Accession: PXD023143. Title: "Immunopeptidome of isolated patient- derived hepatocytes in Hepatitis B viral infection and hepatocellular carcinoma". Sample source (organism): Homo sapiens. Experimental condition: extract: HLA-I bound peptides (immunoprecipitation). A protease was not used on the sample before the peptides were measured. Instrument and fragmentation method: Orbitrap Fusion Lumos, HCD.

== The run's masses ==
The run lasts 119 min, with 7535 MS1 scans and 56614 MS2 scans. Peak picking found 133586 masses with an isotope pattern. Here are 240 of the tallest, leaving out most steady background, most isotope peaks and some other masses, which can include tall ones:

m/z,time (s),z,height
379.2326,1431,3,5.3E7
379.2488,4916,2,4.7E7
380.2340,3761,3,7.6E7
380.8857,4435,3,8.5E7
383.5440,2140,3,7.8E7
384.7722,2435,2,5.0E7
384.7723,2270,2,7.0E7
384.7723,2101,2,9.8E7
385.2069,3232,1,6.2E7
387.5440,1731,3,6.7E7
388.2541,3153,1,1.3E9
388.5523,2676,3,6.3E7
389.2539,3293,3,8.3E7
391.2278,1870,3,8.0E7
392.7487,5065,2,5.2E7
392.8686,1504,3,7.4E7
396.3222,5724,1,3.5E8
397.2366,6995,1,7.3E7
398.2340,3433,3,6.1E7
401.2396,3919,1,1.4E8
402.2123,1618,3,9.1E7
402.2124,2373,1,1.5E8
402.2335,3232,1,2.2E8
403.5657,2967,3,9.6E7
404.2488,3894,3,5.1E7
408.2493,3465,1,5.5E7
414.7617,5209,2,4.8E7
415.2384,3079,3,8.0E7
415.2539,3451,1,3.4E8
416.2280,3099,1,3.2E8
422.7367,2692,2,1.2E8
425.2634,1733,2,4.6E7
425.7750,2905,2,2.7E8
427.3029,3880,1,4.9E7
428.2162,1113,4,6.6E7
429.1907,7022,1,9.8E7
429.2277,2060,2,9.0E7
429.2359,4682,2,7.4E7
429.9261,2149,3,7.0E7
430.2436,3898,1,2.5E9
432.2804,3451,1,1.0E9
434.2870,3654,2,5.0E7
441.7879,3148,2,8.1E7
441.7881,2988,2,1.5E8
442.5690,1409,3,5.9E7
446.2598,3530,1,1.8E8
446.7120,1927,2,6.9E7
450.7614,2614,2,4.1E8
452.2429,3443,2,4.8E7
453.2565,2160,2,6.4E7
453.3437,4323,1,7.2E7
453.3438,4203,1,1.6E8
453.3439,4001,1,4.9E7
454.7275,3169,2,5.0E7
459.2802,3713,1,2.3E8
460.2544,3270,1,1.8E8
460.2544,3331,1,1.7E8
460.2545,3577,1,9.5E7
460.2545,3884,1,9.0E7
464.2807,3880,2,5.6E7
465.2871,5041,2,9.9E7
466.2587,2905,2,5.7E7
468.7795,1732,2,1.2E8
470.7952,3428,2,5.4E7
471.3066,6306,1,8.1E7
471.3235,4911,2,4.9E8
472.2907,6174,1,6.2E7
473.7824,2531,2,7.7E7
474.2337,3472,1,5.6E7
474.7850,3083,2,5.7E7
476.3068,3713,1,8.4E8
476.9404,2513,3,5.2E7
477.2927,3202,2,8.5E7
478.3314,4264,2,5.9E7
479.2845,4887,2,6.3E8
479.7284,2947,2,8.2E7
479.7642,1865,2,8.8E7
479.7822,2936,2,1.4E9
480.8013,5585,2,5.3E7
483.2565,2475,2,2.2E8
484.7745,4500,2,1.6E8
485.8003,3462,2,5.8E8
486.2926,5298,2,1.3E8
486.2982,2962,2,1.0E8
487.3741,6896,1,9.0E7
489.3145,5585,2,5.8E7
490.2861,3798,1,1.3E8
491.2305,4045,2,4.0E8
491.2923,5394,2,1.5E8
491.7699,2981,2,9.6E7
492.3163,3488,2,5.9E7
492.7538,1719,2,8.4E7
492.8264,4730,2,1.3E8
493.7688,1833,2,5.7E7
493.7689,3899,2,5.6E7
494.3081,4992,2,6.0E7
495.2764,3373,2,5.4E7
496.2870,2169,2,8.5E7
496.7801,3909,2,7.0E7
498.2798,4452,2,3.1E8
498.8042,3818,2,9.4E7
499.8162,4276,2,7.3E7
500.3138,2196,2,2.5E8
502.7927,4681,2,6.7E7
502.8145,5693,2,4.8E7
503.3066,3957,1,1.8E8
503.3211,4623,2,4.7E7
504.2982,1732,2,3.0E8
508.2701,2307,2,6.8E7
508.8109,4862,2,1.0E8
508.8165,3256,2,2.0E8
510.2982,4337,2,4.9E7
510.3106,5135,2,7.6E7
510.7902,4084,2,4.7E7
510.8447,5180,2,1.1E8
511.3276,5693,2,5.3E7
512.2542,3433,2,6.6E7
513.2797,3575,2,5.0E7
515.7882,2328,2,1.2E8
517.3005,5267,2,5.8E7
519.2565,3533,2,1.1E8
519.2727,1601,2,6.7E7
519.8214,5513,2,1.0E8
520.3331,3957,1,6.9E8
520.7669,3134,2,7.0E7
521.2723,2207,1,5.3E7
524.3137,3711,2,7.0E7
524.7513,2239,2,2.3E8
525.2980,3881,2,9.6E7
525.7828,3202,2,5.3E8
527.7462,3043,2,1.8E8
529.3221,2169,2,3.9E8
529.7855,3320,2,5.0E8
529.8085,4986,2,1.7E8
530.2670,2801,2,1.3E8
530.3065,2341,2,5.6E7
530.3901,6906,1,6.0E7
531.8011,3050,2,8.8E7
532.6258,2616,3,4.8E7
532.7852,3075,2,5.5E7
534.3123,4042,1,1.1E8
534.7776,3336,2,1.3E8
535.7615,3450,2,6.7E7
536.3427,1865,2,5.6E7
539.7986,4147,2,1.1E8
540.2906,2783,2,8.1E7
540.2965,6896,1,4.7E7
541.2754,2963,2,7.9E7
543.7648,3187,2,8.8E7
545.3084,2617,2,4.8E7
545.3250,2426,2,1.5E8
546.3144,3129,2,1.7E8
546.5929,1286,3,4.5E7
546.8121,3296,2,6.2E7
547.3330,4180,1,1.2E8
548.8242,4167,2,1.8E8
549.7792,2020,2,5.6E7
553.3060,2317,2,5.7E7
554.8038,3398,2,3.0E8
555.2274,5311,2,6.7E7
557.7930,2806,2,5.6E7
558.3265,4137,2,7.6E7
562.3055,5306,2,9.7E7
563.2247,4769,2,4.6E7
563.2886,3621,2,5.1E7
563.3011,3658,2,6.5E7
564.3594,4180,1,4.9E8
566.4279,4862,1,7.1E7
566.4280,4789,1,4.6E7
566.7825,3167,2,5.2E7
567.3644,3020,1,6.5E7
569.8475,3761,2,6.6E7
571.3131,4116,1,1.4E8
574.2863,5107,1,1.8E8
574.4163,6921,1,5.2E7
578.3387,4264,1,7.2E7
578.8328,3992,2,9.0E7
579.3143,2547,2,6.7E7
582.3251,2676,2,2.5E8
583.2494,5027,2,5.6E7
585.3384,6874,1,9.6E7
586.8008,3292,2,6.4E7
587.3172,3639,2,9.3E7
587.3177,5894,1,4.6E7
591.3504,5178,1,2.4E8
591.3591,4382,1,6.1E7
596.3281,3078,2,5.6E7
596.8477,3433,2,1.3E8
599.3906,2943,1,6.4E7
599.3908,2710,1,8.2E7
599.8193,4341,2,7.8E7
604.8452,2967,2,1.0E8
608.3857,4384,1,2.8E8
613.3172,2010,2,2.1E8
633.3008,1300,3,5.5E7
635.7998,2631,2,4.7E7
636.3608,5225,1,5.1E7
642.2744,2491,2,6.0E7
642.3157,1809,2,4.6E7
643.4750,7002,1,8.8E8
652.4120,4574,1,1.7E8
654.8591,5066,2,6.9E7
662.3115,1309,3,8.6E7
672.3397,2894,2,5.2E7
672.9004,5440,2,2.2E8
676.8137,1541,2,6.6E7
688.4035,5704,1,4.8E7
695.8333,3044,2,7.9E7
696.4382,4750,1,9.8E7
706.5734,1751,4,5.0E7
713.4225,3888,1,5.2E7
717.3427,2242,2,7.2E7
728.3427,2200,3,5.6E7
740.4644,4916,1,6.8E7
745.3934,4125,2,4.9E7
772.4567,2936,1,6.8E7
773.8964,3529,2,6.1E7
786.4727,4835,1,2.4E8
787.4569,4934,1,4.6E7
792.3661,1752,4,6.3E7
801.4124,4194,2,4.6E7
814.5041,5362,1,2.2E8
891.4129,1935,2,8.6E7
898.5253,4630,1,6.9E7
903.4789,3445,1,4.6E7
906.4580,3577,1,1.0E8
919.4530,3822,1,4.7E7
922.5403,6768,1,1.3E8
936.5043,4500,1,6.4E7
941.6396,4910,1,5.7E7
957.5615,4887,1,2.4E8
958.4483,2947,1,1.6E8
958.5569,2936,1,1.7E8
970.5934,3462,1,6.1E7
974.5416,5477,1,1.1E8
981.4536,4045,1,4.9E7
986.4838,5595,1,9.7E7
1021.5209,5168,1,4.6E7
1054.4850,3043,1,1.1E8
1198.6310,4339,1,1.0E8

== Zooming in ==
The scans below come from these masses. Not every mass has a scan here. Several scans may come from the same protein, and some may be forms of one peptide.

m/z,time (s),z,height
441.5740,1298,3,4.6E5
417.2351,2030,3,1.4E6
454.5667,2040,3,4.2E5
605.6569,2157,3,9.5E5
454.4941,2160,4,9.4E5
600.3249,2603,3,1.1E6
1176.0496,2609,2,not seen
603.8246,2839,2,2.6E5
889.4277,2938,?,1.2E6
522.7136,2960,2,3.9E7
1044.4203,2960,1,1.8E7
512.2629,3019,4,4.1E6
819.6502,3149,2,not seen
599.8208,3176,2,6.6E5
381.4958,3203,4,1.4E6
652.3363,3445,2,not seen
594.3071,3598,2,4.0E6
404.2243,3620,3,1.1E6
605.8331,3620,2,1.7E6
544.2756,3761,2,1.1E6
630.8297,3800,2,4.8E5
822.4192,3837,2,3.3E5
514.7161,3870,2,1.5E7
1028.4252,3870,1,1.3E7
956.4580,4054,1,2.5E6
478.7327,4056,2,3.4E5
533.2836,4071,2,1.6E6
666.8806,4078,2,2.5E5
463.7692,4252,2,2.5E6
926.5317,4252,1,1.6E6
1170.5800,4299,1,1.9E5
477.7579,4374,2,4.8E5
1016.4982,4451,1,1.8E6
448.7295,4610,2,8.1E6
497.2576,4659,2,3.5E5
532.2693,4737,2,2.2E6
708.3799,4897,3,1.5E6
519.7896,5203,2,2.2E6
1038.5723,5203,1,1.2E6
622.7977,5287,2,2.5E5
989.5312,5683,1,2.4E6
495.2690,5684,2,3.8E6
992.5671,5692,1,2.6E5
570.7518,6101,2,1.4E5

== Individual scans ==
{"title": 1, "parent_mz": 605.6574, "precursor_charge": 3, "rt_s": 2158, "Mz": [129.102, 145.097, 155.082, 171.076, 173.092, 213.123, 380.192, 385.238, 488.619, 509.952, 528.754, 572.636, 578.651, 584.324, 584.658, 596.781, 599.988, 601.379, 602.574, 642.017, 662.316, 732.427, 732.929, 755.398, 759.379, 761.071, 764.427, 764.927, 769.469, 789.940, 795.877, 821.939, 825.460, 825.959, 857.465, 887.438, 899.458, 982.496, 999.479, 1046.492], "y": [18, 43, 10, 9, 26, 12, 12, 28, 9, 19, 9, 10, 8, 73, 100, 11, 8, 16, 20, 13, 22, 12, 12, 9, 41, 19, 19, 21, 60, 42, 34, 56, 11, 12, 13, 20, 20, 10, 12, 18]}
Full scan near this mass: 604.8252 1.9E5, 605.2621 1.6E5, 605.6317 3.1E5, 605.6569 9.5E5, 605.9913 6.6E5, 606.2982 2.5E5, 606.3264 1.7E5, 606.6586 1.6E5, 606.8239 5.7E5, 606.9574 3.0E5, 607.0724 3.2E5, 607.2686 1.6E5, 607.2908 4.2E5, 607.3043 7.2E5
Putative IDs:
- TADGERLVGM(ox)PAKRQAV | 90%
From: Stress-70 protein, mitochondrial (HSPA9, P38646)
What each peak is:
  145.097 a2+
  155.082 b2-H2O+
  173.092 b2+
  385.238 y7++
  509.952 y14+++
  584.324 precursor-CH4SO+++
  584.658 precursor-CH4SO+++ iso1
  601.379 y5+
  732.427 y14-CH4SO++
  732.929 y14-CH4SO++ iso1
  764.427 y14++
  764.927 y14++ iso1
  769.469 y7+
  789.940 y15-CH4SO++
  821.939 y15++
  825.460 y16-CH4SO++
  825.959 y16-CH4SO++ iso1
  857.465 y16++
  899.458 b9+
  982.496 b10-CH4SO+
  1046.492 b10+

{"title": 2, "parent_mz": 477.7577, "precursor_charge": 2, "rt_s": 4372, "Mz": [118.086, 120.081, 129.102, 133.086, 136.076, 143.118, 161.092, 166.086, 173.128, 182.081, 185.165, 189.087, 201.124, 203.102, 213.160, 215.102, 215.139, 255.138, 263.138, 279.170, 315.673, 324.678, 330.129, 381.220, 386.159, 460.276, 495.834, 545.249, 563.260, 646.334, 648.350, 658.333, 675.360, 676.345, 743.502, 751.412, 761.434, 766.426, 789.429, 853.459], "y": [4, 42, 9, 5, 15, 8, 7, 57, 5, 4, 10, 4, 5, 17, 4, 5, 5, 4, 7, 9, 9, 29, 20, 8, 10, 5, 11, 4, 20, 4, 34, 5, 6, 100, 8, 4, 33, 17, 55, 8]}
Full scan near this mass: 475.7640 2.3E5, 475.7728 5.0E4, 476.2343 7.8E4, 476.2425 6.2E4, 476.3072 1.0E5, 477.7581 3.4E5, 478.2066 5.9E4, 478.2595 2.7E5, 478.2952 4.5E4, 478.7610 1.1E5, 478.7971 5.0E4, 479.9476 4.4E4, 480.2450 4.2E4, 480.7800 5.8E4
Putative IDs:
- TSMRSIIF | 90%
From: Ras-related GTP-binding protein A (RRAGA, Q7L523) (or a close relative)
What each peak is:
  120.081 Imm-F
  161.092 a2+
  166.086 y1+
  173.128 int(SI-CO)
  189.087 b2+
  201.124 int(SI)
  279.170 y2+
  545.249 b5-H2O+
  563.260 b5+
  648.350 a6+
  658.333 b6-H2O+
  676.345 b6+
  761.434 a7+
  766.426 y6+
  789.429 b7+
  853.459 y7+

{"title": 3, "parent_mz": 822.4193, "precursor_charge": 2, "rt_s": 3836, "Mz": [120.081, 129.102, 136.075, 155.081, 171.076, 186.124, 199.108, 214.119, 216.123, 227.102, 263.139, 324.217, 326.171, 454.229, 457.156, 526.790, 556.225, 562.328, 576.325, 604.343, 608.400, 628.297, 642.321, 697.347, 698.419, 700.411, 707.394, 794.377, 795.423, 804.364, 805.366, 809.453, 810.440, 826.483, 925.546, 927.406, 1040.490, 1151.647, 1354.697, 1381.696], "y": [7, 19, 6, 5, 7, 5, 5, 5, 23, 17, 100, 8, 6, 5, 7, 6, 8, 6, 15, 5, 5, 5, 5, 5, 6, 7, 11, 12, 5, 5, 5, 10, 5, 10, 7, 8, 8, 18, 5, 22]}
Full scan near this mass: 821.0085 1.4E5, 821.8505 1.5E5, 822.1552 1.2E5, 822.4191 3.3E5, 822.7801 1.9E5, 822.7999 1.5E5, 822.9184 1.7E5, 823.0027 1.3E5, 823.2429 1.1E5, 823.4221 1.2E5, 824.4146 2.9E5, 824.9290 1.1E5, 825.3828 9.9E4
Putative IDs:
- DDPEVQKDIKNVPF | 90%
From: Stress-70 protein, mitochondrial (HSPA9, P38646)
What each peak is:
  120.081 Imm-F
  186.124 int(NV-CO)
  199.108 int(PE-CO)
  214.119 int(NV)
  227.102 int(PE)
  263.139 y2+
  326.171 int(PEV)
  454.229 int(PEVQ)
  457.156 b4+
  556.225 b5+
  604.343 y5+
  697.347 int(PEVQKD)
  707.394 y12++
  927.406 b8+
  1040.490 b9+
  1381.696 b12+

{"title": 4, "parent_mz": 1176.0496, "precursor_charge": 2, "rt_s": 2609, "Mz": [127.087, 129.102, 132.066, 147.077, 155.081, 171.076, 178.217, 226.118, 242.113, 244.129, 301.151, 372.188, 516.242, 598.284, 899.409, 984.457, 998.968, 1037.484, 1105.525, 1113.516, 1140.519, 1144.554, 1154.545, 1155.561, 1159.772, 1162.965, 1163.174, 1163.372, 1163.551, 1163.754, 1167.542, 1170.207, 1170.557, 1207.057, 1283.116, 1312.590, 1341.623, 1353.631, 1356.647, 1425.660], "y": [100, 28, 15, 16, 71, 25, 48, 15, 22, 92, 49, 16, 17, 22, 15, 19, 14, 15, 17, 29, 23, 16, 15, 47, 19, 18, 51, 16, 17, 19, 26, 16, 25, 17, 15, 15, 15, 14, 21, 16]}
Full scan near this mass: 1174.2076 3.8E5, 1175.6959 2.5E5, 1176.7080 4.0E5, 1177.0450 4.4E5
Putative IDs: not identified

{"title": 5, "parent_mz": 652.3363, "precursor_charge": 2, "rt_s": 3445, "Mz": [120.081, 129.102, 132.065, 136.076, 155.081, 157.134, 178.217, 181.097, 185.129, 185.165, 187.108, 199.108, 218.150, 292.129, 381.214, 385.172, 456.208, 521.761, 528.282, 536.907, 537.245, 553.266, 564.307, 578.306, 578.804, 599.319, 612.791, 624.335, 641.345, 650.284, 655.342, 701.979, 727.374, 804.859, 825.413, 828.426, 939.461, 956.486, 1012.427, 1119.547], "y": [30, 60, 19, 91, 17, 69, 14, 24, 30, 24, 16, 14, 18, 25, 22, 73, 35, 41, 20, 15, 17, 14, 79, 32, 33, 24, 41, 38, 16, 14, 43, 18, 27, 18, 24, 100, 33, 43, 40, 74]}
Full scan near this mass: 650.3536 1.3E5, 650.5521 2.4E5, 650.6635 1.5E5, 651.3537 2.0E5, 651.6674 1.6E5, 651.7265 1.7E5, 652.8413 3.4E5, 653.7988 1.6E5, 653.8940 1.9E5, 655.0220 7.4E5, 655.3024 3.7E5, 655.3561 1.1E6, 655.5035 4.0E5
Putative IDs:
- AIYQTQAFYAK | 99%
From: Arrestin domain-containing protein 3 (ARRDC3, Q96B67)
What each peak is:
  120.081 Imm-F
  129.102 y1-H2O+
  136.076 Imm-Y
  157.134 a2+
  185.129 b2+
  218.150 y2+
  292.129 int(YQ)
  381.214 y3+
  528.282 y4+
  599.319 y5+
  727.374 y6+
  828.426 y7+
  939.461 y8-NH3+
  956.486 y8+
  1119.547 y9+

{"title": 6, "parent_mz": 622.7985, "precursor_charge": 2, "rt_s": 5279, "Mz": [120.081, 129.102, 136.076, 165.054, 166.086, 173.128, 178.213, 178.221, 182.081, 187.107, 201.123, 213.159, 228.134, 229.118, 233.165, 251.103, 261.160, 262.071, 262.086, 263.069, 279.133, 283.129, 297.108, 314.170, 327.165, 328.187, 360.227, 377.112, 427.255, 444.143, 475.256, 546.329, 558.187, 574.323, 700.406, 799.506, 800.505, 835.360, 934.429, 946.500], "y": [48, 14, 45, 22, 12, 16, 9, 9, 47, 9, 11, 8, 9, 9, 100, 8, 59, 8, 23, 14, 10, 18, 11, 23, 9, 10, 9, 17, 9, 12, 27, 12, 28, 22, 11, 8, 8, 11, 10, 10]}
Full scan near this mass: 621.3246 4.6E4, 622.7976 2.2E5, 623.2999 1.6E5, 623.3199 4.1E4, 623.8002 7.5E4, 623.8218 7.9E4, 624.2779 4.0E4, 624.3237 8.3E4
Putative IDs:
- FIVDVINM(ox)DY | 99%
From: Deoxynucleoside triphosphate triphosphohydrolase SAMHD1 (SAMHD1, Q9Y3Z3)
What each peak is:
  120.081 Imm-F
  136.076 Imm-Y
  182.081 y1+
  213.159 int(IV)
  228.134 int(IN)
  233.165 a2+
  261.160 b2+
  262.086 int(NM(ox))
  263.069 int(M(ox)D)
  297.108 y2+
  314.170 int(VDV)
  328.187 int(IVD)
  360.227 b3+
  377.112 int(NM(ox)D)
  427.255 int(IVDV)
  444.143 y3+
  475.256 b4+
  546.329 a5+
  558.187 y4+
  574.323 b5+

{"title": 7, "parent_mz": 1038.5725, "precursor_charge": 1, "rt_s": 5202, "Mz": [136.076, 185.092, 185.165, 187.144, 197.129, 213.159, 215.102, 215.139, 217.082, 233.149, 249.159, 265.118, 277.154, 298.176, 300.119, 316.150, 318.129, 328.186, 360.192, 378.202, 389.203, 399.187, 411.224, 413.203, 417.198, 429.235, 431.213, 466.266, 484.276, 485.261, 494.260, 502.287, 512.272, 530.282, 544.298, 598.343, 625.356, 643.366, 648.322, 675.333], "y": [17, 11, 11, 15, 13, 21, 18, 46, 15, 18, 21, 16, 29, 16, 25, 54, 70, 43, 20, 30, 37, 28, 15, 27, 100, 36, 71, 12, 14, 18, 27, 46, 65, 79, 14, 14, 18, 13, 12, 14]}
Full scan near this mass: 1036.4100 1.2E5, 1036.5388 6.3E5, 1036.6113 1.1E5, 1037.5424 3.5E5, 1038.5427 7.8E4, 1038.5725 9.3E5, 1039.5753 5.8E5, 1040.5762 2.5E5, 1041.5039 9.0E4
Putative IDs:
- ITTDVLYTI | 95%
From: Heterogeneous nuclear ribonucleoprotein L (HNRNPL, P14866)
What each peak is:
  136.076 Imm-Y
  187.144 a2+
  215.139 b2+
  233.149 y2+
  300.119 int(TTD-H2O)
  316.150 int(TDV)
  318.129 int(TTD)
  328.186 int(DVL)
  378.202 y3-H2O+
  413.203 b4-H2O+
  417.198 int(TTDV)
  429.235 int(TDVL)
  431.213 b4+
  502.287 a5+
  512.272 b5-H2O+
  530.282 b5+
  625.356 b6-H2O+
  643.366 b6+

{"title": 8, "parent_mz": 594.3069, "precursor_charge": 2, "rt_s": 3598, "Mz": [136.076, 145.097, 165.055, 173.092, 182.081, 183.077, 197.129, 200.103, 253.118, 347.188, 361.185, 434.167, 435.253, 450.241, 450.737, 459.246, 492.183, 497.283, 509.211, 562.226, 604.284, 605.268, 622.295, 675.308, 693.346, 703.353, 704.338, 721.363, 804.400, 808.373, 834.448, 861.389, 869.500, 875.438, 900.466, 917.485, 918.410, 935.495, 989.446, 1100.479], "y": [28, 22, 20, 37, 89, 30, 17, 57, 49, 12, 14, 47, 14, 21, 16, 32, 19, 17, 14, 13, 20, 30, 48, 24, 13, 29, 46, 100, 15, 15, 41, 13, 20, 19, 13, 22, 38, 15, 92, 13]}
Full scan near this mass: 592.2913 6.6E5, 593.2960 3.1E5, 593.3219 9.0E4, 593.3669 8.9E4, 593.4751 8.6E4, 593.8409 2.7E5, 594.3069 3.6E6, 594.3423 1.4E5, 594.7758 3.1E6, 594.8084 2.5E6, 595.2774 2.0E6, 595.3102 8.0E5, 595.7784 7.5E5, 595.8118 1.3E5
Putative IDs:
- QQHDIVITAY | 99%
From: Aldo-keto reductase family 1 member D1 (AKR1D1, P51857)
What each peak is:
  136.076 Imm-Y
  145.097 int(TA-CO)
  173.092 int(TA)
  182.081 y1+
  253.118 y2+
  361.185 b6++
  459.246 b8-H2O++
  492.183 b4-NH3+
  509.211 b4+
  604.284 b5-H2O+
  605.268 b5-NH3+
  622.295 b5+
  703.353 b6-H2O+
  704.338 b6-NH3+
  721.363 b6+
  834.448 b7+
  917.485 b8-H2O+
  935.495 b8+
Looks chimeric with: AQAGWLQHDY [z=2] - b2+ 200.103, y3+ 434.167, y4+ 562.226, y5+ 675.308, y6+ 861.389, y7+ 918.410, y8+ 989.446

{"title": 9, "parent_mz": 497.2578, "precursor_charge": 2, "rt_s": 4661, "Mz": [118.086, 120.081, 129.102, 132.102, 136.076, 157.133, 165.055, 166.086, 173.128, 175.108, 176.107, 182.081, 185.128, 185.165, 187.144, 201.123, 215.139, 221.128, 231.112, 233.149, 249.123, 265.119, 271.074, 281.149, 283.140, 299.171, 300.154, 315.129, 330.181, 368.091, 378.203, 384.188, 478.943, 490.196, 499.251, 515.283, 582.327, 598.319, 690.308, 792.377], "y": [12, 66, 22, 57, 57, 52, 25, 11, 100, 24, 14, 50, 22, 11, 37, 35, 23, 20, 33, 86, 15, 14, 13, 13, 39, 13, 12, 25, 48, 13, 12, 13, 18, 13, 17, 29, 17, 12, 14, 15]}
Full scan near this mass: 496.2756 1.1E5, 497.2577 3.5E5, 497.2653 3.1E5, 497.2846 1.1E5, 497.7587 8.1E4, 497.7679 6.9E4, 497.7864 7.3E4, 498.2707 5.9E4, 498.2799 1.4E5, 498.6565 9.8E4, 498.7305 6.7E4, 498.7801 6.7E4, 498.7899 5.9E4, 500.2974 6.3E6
Putative IDs:
- FTVMPGQTL | 98%
From: ATP-binding cassette sub-family B member 6 (ABCB6, Q9NP58)
What each peak is:
  120.081 Imm-F
  132.102 y1+
  215.139 y2-H2O+
  221.128 a2+
  231.112 b2-H2O+
  233.149 y2+
  249.123 b2+
  283.140 int(PGQ)
  330.181 b3-H2O+
  384.188 int(PGQT)
  515.283 y5+

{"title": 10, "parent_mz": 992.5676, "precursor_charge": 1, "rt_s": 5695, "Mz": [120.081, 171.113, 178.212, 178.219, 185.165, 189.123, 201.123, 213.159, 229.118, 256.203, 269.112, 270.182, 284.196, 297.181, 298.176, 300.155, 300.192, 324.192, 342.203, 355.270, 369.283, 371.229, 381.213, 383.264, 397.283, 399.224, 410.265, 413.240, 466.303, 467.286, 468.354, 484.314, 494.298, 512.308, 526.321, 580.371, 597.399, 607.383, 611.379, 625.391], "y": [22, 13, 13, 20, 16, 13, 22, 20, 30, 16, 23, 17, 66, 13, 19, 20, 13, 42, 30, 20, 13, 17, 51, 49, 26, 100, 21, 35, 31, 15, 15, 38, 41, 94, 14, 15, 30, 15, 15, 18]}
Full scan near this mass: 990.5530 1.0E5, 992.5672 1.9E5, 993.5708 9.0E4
Putative IDs:
- EVLGILVSY | 99%
From: Beta-arrestin-2 (ARRB2, P32121)
What each peak is:
  201.123 a2+
  229.118 b2+
  269.112 y2+
  270.182 int(VLG)
  284.196 int(LGI)
  300.192 int(LVS)
  342.203 b3+
  371.229 a4+
  381.213 b4-H2O+
  383.264 int(VLGI)
  397.283 int(LGIL)
  399.224 b4+
  484.314 a5+
  494.298 b5-H2O+
  512.308 b5+
  597.399 a6+
  607.383 b6-H2O+
  625.391 b6+

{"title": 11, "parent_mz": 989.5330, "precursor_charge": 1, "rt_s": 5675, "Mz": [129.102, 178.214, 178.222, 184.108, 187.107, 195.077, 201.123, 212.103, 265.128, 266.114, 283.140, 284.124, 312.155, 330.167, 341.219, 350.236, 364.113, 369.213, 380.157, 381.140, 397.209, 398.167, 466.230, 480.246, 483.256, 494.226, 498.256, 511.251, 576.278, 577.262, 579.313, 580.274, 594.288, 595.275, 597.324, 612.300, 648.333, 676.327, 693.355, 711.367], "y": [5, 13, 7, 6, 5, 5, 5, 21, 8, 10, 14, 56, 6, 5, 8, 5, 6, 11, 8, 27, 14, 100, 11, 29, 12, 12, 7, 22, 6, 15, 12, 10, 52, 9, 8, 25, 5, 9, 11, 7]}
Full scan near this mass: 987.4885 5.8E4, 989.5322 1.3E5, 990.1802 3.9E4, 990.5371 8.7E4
Putative IDs:
- NPADITVLF | 99%
From: Negative elongation factor C/D (NELFCD, Q8IXH7)
What each peak is:
  184.108 a2+
  201.123 int(TV)
  212.103 b2+
  283.140 b3+
  284.124 int(PAD)
  312.155 int(DIT-H2O)
  330.167 int(DIT)
  380.157 b4-H2O+
  381.140 b4-NH3+
  397.209 int(PADI)
  398.167 b4+
  483.256 a5+
  494.226 b5-NH3+
  498.256 int(PADIT)
  511.251 b5+
  594.288 b6-H2O+
  595.275 b6-NH3+
  597.324 int(PADITV)
  612.300 b6+
  693.355 b7-H2O+
  711.367 b7+

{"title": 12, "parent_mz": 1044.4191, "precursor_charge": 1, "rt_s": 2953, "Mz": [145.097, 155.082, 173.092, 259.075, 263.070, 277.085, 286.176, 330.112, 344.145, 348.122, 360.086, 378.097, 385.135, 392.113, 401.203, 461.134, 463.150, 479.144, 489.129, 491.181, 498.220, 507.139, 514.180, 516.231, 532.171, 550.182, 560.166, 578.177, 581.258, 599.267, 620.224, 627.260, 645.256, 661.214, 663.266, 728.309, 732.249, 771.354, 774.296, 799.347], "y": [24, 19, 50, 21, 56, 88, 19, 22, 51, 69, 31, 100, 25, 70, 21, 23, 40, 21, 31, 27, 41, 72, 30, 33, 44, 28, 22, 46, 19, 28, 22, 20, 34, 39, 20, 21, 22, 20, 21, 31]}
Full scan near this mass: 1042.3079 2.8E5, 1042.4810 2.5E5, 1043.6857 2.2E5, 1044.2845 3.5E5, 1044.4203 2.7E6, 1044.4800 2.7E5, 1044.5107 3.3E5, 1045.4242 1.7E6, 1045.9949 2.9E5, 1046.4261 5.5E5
Putative IDs:
- TAIDDM(ox)EAY | 99%
From: Deoxynucleoside triphosphate triphosphohydrolase SAMHD1 (SAMHD1, Q9Y3Z3)
What each peak is:
  145.097 a2+
  173.092 b2+
  286.176 b3+
  401.203 b4+
  498.220 b5-H2O+
  516.231 b5+
  599.267 b6-CH4SO+
  645.256 b6-H2O+
  663.266 b6+
  728.309 b7-CH4SO+
  774.296 b7-H2O+
  799.347 b8-CH4SO+

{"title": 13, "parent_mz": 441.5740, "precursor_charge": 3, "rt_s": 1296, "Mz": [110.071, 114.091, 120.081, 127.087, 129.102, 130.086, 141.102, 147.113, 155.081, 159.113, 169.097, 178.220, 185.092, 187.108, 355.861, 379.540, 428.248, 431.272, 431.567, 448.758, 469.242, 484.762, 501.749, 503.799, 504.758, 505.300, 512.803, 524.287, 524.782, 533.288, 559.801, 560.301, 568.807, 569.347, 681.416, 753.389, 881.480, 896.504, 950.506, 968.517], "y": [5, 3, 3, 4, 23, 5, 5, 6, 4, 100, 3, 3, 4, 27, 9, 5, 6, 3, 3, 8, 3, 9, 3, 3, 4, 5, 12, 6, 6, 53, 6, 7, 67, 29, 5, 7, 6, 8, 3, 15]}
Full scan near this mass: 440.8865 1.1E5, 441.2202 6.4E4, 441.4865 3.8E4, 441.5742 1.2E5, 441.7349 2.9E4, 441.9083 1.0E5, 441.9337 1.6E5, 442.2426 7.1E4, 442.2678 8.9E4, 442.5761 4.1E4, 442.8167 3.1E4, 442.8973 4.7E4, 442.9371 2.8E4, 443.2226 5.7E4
Putative IDs:
- SVAPSKAREYSK | 99%
From: MICOS complex subunit MIC13 (MICOS13, Q5XKP0)
What each peak is:
  129.102 y1-H2O+
  130.086 y1-NH3+
  147.113 y1+
  159.113 a2+
  169.097 b2-H2O+
  185.092 int(PS)
  187.108 b2+
  355.861 y9+++
  379.540 y10+++
  484.762 y8++
  524.287 y9-H2O++
  533.288 y9++
  559.801 y10-H2O++
  560.301 y10-H2O++ iso1
  568.807 y10++
  753.389 y6+
  881.480 y7+
  950.506 y8-H2O+
  968.517 y8+

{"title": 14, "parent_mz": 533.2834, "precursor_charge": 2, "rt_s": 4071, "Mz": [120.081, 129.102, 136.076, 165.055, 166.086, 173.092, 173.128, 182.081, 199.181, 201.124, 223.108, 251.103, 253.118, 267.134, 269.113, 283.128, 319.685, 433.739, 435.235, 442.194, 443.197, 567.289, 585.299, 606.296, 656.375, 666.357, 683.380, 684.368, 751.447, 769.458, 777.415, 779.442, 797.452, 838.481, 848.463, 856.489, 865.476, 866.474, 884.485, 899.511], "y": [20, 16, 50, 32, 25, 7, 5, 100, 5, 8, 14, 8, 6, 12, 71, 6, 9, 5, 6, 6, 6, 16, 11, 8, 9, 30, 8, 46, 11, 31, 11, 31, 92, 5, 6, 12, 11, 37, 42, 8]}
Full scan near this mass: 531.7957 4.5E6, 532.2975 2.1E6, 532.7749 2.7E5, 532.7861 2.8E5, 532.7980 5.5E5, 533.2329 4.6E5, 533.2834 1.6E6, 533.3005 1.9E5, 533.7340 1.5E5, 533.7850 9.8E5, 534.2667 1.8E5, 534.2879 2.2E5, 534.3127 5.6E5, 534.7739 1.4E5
Putative IDs:
- EALRDVLSY | 99%
From: Nck-associated protein 1 (NCKAP1, Q9Y2A7)
What each peak is:
  136.076 Imm-Y
  173.092 a2+
  173.128 int(LS-CO)
  182.081 y1+
  201.124 int(LS)
  251.103 y2-H2O+
  269.113 y2+
  433.739 b8-H2O++
  567.289 b5-H2O+
  585.299 b5+
  656.375 a6+
  666.357 b6-H2O+
  684.368 b6+
  769.458 a7+
  779.442 b7-H2O+
  797.452 b7+
  856.489 a8+
  865.476 y7+
  866.474 b8-H2O+
  884.485 b8+

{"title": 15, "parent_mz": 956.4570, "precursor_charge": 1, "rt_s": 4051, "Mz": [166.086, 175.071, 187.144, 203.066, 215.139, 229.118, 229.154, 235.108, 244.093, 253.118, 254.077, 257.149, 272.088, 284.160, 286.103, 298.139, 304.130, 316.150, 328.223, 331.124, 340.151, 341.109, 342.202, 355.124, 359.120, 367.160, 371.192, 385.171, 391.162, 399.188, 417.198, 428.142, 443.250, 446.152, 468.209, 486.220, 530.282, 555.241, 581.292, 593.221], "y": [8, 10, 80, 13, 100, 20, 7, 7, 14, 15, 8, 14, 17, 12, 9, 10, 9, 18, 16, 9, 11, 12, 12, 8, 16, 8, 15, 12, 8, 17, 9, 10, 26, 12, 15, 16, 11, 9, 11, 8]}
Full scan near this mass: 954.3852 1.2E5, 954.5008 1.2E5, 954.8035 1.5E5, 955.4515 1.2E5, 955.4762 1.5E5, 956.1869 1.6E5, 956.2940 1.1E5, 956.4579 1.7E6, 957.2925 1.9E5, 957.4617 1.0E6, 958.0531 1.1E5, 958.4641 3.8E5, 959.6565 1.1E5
Putative IDs:
- TLIDSSSSF | 99%
From: Rap guanine nucleotide exchange factor 1 (RAPGEF1, Q13905)
What each peak is:
  166.086 y1+
  175.071 int(SS)
  187.144 a2+
  203.066 int(DS)
  215.139 b2+
  229.118 int(ID)
  235.108 y2-H2O+
  253.118 y2+
  298.139 int(IDS-H2O)
  316.150 int(IDS)
  328.223 b3+
  340.151 y3+
  342.202 int(LID)
  443.250 b4+
  530.282 b5+

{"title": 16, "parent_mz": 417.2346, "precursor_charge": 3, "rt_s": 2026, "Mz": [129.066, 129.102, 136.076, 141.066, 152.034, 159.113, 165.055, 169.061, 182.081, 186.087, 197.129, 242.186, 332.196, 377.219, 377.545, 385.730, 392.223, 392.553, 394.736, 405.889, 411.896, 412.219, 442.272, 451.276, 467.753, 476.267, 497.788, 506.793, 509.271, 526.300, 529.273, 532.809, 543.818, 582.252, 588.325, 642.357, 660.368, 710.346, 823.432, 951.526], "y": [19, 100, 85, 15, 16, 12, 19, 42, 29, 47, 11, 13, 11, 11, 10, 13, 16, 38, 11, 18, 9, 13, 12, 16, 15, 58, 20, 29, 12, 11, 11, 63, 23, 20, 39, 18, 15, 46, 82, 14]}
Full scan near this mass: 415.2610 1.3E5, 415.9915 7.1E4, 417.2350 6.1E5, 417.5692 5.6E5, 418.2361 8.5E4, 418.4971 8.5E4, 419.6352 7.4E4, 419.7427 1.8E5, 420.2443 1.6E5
Putative IDs:
- GQIKIKREDY | 99%
From: Deoxynucleoside triphosphate triphosphohydrolase SAMHD1 (SAMHD1, Q9Y3Z3)
What each peak is:
  136.076 Imm-Y
  169.061 b2-NH3+
  182.081 y1+
  186.087 b2+
  242.186 int(IK)
  412.219 y6++
  467.753 y7-NH3++
  476.267 y7++
  526.300 b9-NH3++
  529.273 int(KRED)
  532.809 y8++
  582.252 y4+
  588.325 y9-NH3++
  710.346 y5+
  823.432 y6+
  951.526 y7+

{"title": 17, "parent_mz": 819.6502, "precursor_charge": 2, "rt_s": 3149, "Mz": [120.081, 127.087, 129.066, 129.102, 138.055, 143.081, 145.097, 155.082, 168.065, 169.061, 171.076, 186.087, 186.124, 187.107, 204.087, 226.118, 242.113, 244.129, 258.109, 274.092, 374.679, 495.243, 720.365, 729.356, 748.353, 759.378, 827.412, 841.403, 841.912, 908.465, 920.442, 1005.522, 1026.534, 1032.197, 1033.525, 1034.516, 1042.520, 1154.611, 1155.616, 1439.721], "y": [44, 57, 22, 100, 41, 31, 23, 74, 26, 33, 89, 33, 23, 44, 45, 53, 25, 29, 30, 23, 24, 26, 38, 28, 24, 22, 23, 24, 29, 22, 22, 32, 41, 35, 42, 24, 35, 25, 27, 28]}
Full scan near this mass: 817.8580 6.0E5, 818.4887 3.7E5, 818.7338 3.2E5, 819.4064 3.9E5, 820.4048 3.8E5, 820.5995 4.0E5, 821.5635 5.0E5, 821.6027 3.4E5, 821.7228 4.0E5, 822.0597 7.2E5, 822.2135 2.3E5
Putative IDs: unknown

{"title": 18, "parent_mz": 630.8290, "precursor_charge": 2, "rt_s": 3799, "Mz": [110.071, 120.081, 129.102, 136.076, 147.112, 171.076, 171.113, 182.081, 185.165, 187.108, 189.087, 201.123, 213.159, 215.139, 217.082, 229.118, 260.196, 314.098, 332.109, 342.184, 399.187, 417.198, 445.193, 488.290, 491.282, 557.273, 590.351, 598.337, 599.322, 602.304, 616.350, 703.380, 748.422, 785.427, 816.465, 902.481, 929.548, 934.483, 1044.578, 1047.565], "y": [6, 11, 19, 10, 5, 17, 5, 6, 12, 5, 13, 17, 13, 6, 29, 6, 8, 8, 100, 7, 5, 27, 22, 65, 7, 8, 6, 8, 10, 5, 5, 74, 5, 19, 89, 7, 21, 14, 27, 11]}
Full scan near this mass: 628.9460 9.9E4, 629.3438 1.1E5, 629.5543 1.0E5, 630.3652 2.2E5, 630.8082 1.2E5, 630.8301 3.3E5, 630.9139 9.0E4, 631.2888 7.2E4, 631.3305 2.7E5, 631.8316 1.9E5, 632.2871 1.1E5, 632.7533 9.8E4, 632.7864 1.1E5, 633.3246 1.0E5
Putative IDs:
- TDDIISQPMLK | 99%
From: Mitochondrial import receptor subunit TOM70 (TOMM70, O94826)
What each peak is:
  129.102 y1-H2O+
  147.112 y1+
  189.087 a2+
  201.123 int(IS)
  217.082 b2+
  229.118 int(DI)
  260.196 y2+
  314.098 b3-H2O+
  332.109 b3+
  342.184 int(PML)
  417.198 a4+
  445.193 b4+
  488.290 y4+
  599.322 y5-NH3+
  616.350 y5+
  703.380 y6+
  816.465 y7+
  929.548 y8+
  1044.578 y9+

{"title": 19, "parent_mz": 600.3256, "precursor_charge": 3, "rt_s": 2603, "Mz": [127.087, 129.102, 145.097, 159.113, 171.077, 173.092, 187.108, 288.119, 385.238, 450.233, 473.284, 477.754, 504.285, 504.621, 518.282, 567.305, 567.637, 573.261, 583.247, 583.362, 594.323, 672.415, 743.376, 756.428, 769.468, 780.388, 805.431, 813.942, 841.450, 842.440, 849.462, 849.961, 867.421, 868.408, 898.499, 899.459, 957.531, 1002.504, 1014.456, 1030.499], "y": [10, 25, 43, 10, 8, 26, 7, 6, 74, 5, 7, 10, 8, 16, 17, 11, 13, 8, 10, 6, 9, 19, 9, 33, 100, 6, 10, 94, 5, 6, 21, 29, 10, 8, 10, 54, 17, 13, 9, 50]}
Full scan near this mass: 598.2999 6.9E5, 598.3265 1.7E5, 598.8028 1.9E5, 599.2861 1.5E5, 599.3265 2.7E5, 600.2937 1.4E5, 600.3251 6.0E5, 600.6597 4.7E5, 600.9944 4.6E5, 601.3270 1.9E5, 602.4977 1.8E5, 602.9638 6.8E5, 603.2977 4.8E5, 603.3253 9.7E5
Against scan 1, the neutral mass is about 16.00 Da lighter. Shared peaks include scan 1's b2+, b9+, y7+ and y7++. Shifted by that mass, divided by the ion's charge: scan 1's b10+ to 1030.499, y14++ to 756.428, y14+++ to 504.621, y15++ to 813.942, y16++ to 849.462.
Putative IDs:
- TADGERLVGMPAKRQAV | 99%
From: Stress-70 protein, mitochondrial (HSPA9, P38646)
What each peak is:
  145.097 a2+
  173.092 b2+
  288.119 b3+
  385.238 y7++
  450.233 b9++
  473.284 y4+
  504.621 y14+++
  594.323 precursor-H2O+++
  672.415 y6+
  743.376 b7+
  756.428 y14++
  769.468 y7+
  805.431 y15-NH3++
  813.942 y15++
  841.450 b16++
  842.440 b8+
  849.462 y16++
  849.961 y16++ iso1
  899.459 b9+
  957.531 y9+
  1002.504 a10+
  1030.499 b10+

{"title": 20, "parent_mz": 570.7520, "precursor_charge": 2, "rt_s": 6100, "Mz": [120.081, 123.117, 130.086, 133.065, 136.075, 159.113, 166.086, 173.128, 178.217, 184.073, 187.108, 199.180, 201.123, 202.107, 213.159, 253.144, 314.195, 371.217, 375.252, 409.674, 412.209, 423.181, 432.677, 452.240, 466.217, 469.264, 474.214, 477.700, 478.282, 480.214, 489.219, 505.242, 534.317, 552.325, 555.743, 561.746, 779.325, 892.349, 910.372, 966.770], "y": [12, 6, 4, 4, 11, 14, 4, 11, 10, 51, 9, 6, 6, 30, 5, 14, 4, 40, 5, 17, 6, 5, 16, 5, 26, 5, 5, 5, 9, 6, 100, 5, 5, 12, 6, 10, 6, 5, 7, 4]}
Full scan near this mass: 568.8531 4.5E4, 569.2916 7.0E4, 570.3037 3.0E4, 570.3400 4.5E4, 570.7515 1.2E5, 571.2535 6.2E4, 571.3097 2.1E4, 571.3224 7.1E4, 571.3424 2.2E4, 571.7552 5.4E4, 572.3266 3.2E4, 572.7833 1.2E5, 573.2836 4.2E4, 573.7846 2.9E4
Putative IDs: no reliable match

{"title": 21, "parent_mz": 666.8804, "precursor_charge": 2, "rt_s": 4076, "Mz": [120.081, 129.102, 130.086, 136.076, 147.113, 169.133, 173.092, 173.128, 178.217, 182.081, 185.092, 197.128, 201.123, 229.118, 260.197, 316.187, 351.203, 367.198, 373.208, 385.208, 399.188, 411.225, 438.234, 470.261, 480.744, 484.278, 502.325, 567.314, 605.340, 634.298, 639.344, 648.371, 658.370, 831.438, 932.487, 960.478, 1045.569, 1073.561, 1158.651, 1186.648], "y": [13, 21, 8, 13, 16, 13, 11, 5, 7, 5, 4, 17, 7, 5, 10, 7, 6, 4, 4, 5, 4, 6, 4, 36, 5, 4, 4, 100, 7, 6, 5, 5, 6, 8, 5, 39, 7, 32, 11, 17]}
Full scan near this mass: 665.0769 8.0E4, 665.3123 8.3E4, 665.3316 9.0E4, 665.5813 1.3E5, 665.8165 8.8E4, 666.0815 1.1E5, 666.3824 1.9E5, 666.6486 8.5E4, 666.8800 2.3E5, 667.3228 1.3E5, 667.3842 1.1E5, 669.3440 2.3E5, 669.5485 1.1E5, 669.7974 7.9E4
Putative IDs:
- RTFISPEELIK | 99%
From: Rap guanine nucleotide exchange factor 1 (RAPGEF1, Q13905)
What each peak is:
  120.081 Imm-F
  129.102 y1-H2O+
  130.086 y1-NH3+
  147.113 y1+
  260.197 y2+
  316.187 y5++
  480.744 b8++
  502.325 y4+
  605.340 b5+
  658.370 precursor-NH3++
  831.438 b7+
  932.487 a8+
  960.478 b8+
  1045.569 a9+
  1073.561 b9+
  1158.651 a10+
  1186.648 b10+

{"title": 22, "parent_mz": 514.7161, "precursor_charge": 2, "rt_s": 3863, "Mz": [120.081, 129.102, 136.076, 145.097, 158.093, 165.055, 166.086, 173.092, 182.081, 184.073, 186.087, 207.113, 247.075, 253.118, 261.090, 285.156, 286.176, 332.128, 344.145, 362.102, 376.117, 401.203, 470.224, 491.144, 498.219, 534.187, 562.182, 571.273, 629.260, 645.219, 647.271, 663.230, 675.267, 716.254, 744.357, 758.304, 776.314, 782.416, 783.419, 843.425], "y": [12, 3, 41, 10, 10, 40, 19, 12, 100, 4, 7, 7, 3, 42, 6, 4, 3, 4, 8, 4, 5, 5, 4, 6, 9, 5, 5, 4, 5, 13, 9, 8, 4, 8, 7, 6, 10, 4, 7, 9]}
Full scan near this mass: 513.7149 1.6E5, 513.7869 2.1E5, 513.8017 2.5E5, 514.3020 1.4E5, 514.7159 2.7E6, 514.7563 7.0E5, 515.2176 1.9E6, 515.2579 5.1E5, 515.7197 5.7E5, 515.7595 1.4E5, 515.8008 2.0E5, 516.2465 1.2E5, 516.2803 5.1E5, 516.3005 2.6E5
Against scan 12, this peptide measures about 15.99 Da lighter. Shared peaks include that scan's b2+, b3+ and b4+. Shifted by that mass: that scan's b6+ to 647.271.
Putative IDs:
- TAIDDMEAY | 99%
From: Deoxynucleoside triphosphate triphosphohydrolase SAMHD1 (SAMHD1, Q9Y3Z3)
What each peak is:
  136.076 Imm-Y
  145.097 a2+
  173.092 b2+
  182.081 y1+
  247.075 int(DM)
  253.118 y2+
  261.090 int(ME)
  286.176 b3+
  332.128 int(MEA)
  344.145 int(IDD)
  362.102 int(DDM)
  376.117 int(DME)
  401.203 b4+
  491.144 int(DDME)
  498.219 b5-H2O+
  629.260 b6-H2O+
  647.271 b6+
  758.304 b7-H2O+
  776.314 b7+

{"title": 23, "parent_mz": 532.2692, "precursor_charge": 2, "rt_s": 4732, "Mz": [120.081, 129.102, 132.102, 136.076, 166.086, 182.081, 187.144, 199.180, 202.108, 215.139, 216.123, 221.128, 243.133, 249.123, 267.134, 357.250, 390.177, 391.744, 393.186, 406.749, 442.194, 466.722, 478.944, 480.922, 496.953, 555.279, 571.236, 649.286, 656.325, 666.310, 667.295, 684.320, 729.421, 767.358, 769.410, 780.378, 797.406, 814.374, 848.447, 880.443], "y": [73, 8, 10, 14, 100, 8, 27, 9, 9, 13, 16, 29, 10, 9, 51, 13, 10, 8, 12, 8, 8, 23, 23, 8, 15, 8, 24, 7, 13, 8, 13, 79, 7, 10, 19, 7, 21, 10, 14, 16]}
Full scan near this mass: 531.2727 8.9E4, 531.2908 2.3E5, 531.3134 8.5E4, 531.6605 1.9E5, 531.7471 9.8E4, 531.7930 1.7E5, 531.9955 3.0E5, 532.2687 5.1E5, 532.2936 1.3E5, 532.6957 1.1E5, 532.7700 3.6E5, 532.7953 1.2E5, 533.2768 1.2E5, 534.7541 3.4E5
Putative IDs:
- LPTENELTF | 98%
From: Nck-associated protein 1 (NCKAP1, Q9Y2A7)
What each peak is:
  120.081 Imm-F
  166.086 y1+
  187.144 int(LT-CO)
  215.139 int(LT)
  243.133 int(EL)
  249.123 y2-H2O+
  267.134 y2+
  442.194 int(PTEN)
  555.279 b5+
  571.236 int(PTENE)
  656.325 a6+
  666.310 b6-H2O+
  667.295 b6-NH3+
  684.320 b6+
  769.410 a7+
  780.378 b7-NH3+
  797.406 b7+
  880.443 b8-H2O+

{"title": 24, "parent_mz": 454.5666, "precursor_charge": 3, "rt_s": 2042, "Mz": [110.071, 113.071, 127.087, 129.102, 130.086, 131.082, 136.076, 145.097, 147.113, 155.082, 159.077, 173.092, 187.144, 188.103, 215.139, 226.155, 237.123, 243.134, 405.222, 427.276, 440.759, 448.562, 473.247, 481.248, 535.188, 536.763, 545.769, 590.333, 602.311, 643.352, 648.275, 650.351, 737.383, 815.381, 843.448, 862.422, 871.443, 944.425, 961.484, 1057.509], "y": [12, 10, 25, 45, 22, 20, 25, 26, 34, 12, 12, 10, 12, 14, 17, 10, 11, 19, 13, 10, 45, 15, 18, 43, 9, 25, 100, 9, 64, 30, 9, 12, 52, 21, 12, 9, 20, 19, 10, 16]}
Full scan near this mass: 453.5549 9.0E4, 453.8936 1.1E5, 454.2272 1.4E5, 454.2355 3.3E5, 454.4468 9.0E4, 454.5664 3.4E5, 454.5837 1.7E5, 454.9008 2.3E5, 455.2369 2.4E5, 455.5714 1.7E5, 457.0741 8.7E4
Putative IDs:
- GTIEVQRGNMEK | 90%
From: Mitochondrial import receptor subunit TOM70 (TOMM70, O94826)
What each peak is:
  129.102 y1-H2O+
  130.086 y1-NH3+
  131.082 a2+
  147.113 y1+
  159.077 b2+
  448.562 precursor-H2O+++
  481.248 y8++
  536.763 y9-H2O++
  545.769 y9++
  602.311 y10++
  862.422 y7+
  961.484 y8+

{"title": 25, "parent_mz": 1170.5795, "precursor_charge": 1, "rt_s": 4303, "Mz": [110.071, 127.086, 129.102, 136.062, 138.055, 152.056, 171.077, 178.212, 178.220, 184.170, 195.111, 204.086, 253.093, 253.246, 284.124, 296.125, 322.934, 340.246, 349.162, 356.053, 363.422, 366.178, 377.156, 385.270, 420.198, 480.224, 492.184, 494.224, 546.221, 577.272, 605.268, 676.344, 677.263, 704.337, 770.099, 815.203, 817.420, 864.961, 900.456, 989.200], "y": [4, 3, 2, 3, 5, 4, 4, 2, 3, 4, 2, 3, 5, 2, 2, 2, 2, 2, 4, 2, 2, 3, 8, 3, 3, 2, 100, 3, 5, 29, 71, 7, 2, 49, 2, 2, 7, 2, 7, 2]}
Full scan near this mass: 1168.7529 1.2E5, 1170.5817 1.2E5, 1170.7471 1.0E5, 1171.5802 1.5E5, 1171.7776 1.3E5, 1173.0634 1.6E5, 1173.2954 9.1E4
Compared with scan 8, the neutral mass is about 17.03 Da lighter. Shifted by that mass: scan 8's b4+ to 492.184, b5+ to 605.268, b6+ to 704.337, b7+ to 817.420.
Putative IDs:
- (pyro)-QQHDIVITAY | 99%
From: Aldo-keto reductase family 1 member D1 (AKR1D1, P51857)
What each peak is:
  110.071 Imm-H
  253.093 int(HD)
  349.162 a3+
  366.178 int(HDI)
  377.156 b3+
  492.184 b4+
  577.272 a5+
  605.268 b5+
  676.344 a6+
  704.337 b6+
  817.420 b7+
  900.456 b8-H2O+

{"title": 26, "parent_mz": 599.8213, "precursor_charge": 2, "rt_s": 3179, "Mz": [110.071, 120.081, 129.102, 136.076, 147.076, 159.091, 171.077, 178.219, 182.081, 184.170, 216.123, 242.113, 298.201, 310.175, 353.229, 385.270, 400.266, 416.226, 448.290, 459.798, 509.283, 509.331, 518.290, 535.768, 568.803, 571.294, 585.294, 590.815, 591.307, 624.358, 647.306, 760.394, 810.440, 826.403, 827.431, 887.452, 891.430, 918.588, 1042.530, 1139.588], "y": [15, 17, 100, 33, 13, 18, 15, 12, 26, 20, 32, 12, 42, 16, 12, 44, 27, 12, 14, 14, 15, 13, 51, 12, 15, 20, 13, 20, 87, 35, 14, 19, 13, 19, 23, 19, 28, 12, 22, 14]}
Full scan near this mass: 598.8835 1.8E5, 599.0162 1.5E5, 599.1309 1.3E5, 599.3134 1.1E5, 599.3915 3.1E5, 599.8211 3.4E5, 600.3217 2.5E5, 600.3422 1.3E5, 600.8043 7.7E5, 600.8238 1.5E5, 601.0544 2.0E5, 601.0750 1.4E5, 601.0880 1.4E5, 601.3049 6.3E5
Putative IDs: not identified

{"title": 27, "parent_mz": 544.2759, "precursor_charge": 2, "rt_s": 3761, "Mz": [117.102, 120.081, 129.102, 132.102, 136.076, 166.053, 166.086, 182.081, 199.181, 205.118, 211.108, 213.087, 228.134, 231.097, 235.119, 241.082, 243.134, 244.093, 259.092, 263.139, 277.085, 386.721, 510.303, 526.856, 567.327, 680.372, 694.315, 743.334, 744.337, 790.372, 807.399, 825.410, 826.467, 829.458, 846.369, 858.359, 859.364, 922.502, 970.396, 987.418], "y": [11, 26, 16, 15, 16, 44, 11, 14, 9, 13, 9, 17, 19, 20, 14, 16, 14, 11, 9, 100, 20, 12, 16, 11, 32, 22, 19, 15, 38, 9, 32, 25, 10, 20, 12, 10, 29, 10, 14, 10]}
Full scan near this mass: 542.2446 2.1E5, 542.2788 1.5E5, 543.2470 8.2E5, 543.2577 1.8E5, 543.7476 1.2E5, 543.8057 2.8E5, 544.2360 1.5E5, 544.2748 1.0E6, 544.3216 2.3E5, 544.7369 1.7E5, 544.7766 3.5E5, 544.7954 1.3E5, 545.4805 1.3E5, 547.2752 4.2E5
Putative IDs:
- EEGPGKNLPF | 90%
What each peak is:
  120.081 Imm-F
  166.086 y1+
  231.097 a2+
  241.082 b2-H2O+
  259.092 b2+
  263.139 y2+
  386.721 y7++
  510.303 int(PGKNL)
  694.315 b7-H2O+
  807.399 b8-H2O+
  825.410 b8+
  829.458 y8+

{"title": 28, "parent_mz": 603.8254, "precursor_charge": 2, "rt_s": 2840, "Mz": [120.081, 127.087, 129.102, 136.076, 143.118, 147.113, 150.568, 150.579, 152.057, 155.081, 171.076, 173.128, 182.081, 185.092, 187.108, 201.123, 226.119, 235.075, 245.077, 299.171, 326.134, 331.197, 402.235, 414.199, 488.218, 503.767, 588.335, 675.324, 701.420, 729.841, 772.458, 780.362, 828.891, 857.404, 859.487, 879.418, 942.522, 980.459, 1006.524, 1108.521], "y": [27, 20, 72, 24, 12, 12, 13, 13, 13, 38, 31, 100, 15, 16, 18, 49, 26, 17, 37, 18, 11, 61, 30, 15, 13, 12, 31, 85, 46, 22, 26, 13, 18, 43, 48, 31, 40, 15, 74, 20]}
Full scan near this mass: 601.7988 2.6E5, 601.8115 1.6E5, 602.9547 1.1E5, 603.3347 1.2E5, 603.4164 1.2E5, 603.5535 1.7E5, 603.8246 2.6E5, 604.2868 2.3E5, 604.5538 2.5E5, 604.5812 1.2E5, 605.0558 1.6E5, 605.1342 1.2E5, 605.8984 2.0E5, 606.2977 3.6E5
Putative IDs:
- TVM(ox)SALSVAPSK | 99%
From: MICOS complex subunit MIC13 (MICOS13, Q5XKP0)
What each peak is:
  129.102 y1-H2O+
  147.113 y1+
  173.128 a2+
  185.092 int(PS)
  187.108 int(SV)
  201.123 b2+
  235.075 int(M(ox)S)
  331.197 y3+
  402.235 y4+
  488.218 b5-H2O+
  503.767 y10++
  588.335 y6+
  701.420 y7+
  772.458 y8+
  859.487 y9+
  942.522 y10-CH4SO+
  1006.524 y10+

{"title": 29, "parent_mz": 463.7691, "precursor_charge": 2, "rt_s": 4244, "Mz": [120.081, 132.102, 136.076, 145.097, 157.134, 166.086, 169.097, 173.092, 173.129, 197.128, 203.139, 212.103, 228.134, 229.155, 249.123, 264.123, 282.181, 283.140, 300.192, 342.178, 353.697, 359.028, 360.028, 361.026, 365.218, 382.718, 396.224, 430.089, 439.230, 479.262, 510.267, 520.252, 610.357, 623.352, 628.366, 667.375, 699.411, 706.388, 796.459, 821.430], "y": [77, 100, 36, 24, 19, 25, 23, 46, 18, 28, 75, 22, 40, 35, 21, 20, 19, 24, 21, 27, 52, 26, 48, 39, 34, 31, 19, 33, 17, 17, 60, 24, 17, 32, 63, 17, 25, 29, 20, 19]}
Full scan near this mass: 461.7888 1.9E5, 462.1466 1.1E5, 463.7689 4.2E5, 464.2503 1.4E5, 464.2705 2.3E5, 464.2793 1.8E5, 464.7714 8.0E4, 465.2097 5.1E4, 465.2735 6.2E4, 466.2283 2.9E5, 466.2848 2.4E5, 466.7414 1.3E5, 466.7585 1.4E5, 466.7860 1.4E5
Putative IDs:
- VQNPALTAL | 99%
From: Sterol regulatory element-binding protein 2 (SREBF2, Q12772)
What each peak is:
  132.102 y1+
  203.139 y2+
  228.134 b2+
  282.181 int(PAL)
  283.140 int(NPA)
  342.178 b3+
  396.224 int(NPAL)
  439.230 b4+
  510.267 b5+
  623.352 b6+
  699.411 y7+
  706.388 b7-H2O+

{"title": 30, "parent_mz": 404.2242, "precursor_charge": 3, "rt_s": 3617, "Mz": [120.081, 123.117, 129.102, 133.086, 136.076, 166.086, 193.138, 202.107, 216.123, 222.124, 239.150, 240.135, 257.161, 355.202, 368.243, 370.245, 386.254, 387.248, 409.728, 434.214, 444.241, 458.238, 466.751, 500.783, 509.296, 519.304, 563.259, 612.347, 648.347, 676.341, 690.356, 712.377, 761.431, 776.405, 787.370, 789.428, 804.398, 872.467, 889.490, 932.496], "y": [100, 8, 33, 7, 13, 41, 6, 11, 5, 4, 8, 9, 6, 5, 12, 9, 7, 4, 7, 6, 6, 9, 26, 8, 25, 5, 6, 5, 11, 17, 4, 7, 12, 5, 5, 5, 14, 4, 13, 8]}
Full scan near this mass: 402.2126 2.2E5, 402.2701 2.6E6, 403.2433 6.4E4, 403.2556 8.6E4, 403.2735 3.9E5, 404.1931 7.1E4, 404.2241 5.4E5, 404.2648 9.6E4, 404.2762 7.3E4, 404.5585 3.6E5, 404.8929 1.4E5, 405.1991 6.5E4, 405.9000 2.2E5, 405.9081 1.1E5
Putative IDs:
- KQIEYRNLF | 99%
From: Deoxynucleoside triphosphate triphosphohydrolase SAMHD1 (SAMHD1, Q9Y3Z3)
What each peak is:
  120.081 b2-H2O++
  136.076 Imm-Y
  166.086 y1+
  239.150 b2-H2O+
  240.135 b2-NH3+
  257.161 b2+
  370.245 b3+
  409.728 b6++
  434.214 int(YRN)
  458.238 b7-NH3++
  466.751 b7++
  563.259 int(EYRN)
  712.377 y5+
  932.496 b7+

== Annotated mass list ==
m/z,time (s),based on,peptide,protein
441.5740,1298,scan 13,SVAPSKAREYSK,MICOS13
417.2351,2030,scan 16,GQIKIKREDY,SAMHD1
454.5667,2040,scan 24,GTIEVQRGNMEK,TOMM70
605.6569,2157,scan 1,TADGERLVGM(ox)PAKRQAV,HSPA9
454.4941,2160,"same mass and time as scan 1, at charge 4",TADGERLVGM(ox)PAKRQAV,HSPA9
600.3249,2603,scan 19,TADGERLVGMPAKRQAV,HSPA9
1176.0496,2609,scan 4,not assigned,-
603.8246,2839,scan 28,TVM(ox)SALSVAPSK,MICOS13
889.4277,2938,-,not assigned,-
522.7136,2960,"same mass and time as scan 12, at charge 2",TAIDDM(ox)EAY,SAMHD1
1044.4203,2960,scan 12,TAIDDM(ox)EAY,SAMHD1
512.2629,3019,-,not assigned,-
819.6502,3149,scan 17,not assigned,-
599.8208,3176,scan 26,not assigned,-
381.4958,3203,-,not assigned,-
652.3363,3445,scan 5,AIYQTQAFYAK,ARRDC3
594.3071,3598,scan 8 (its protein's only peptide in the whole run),QQHDIVITAY,AKR1D1 (rests on one peptide)
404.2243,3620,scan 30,KQIEYRNLF,SAMHD1
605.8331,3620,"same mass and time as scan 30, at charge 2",KQIEYRNLF,SAMHD1
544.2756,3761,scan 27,EEGPGKNLPF,-
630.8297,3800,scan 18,TDDIISQPMLK,TOMM70
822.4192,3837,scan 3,DDPEVQKDIKNVPF,HSPA9
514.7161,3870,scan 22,TAIDDMEAY,SAMHD1
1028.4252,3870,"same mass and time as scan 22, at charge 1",TAIDDMEAY,SAMHD1
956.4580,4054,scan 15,TLIDSSSSF,RAPGEF1
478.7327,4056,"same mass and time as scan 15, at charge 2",TLIDSSSSF,RAPGEF1
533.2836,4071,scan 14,EALRDVLSY,NCKAP1
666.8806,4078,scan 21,RTFISPEELIK,RAPGEF1
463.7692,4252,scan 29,VQNPALTAL,SREBF2
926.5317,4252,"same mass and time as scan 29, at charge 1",VQNPALTAL,SREBF2
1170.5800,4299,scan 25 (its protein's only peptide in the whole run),(pyro)-QQHDIVITAY,AKR1D1 (rests on one peptide)
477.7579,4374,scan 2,TSMRSIIF,RRAGA (or a close relative)
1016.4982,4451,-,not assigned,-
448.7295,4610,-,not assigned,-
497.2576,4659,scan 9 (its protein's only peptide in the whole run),FTVMPGQTL,ABCB6 (rests on one peptide)
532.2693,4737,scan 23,LPTENELTF,NCKAP1
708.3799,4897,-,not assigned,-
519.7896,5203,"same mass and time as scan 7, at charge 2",ITTDVLYTI,HNRNPL
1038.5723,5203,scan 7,ITTDVLYTI,HNRNPL
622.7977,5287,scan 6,FIVDVINM(ox)DY,SAMHD1
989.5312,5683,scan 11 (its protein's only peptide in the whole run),NPADITVLF,NELFCD (rests on one peptide)
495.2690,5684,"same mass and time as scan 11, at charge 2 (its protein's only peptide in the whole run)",NPADITVLF,NELFCD (rests on one peptide)
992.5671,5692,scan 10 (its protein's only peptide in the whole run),EVLGILVSY,ARRB2 (rests on one peptide)
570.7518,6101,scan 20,not assigned,-

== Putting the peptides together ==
- Scans 1, 3 and 19: 2 peptides of Stress-70 protein, mitochondrial (HSPA9, P38646). These scans cover residues 94-110 and 129-142 of its 679 residues.
- Scans 6, 12, 16, 22 and 30: 4 peptides of Deoxynucleoside triphosphate triphosphohydrolase SAMHD1 (SAMHD1, Q9Y3Z3). These scans cover residues 411-419, 446-454, 464-473 and 498-507 of its 626 residues.
- Scans 13 and 28: 2 peptides of MICOS complex subunit MIC13 (MICOS13, Q5XKP0). These scans cover residues 90-107 of its 118 residues.
- Scans 14 and 23: 2 peptides of Nck-associated protein 1 (NCKAP1, Q9Y2A7). These scans cover residues 817-825 and 922-930 of its 1128 residues.
- Scans 15 and 21: 2 peptides of Rap guanine nucleotide exchange factor 1 (RAPGEF1, Q13905). These scans cover residues 724-734 and 959-967 of its 1077 residues.
- Scans 18 and 24: 2 peptides of Mitochondrial import receptor subunit TOM70 (TOMM70, O94826). These scans cover residues 265-275 and 552-563 of its 608 residues.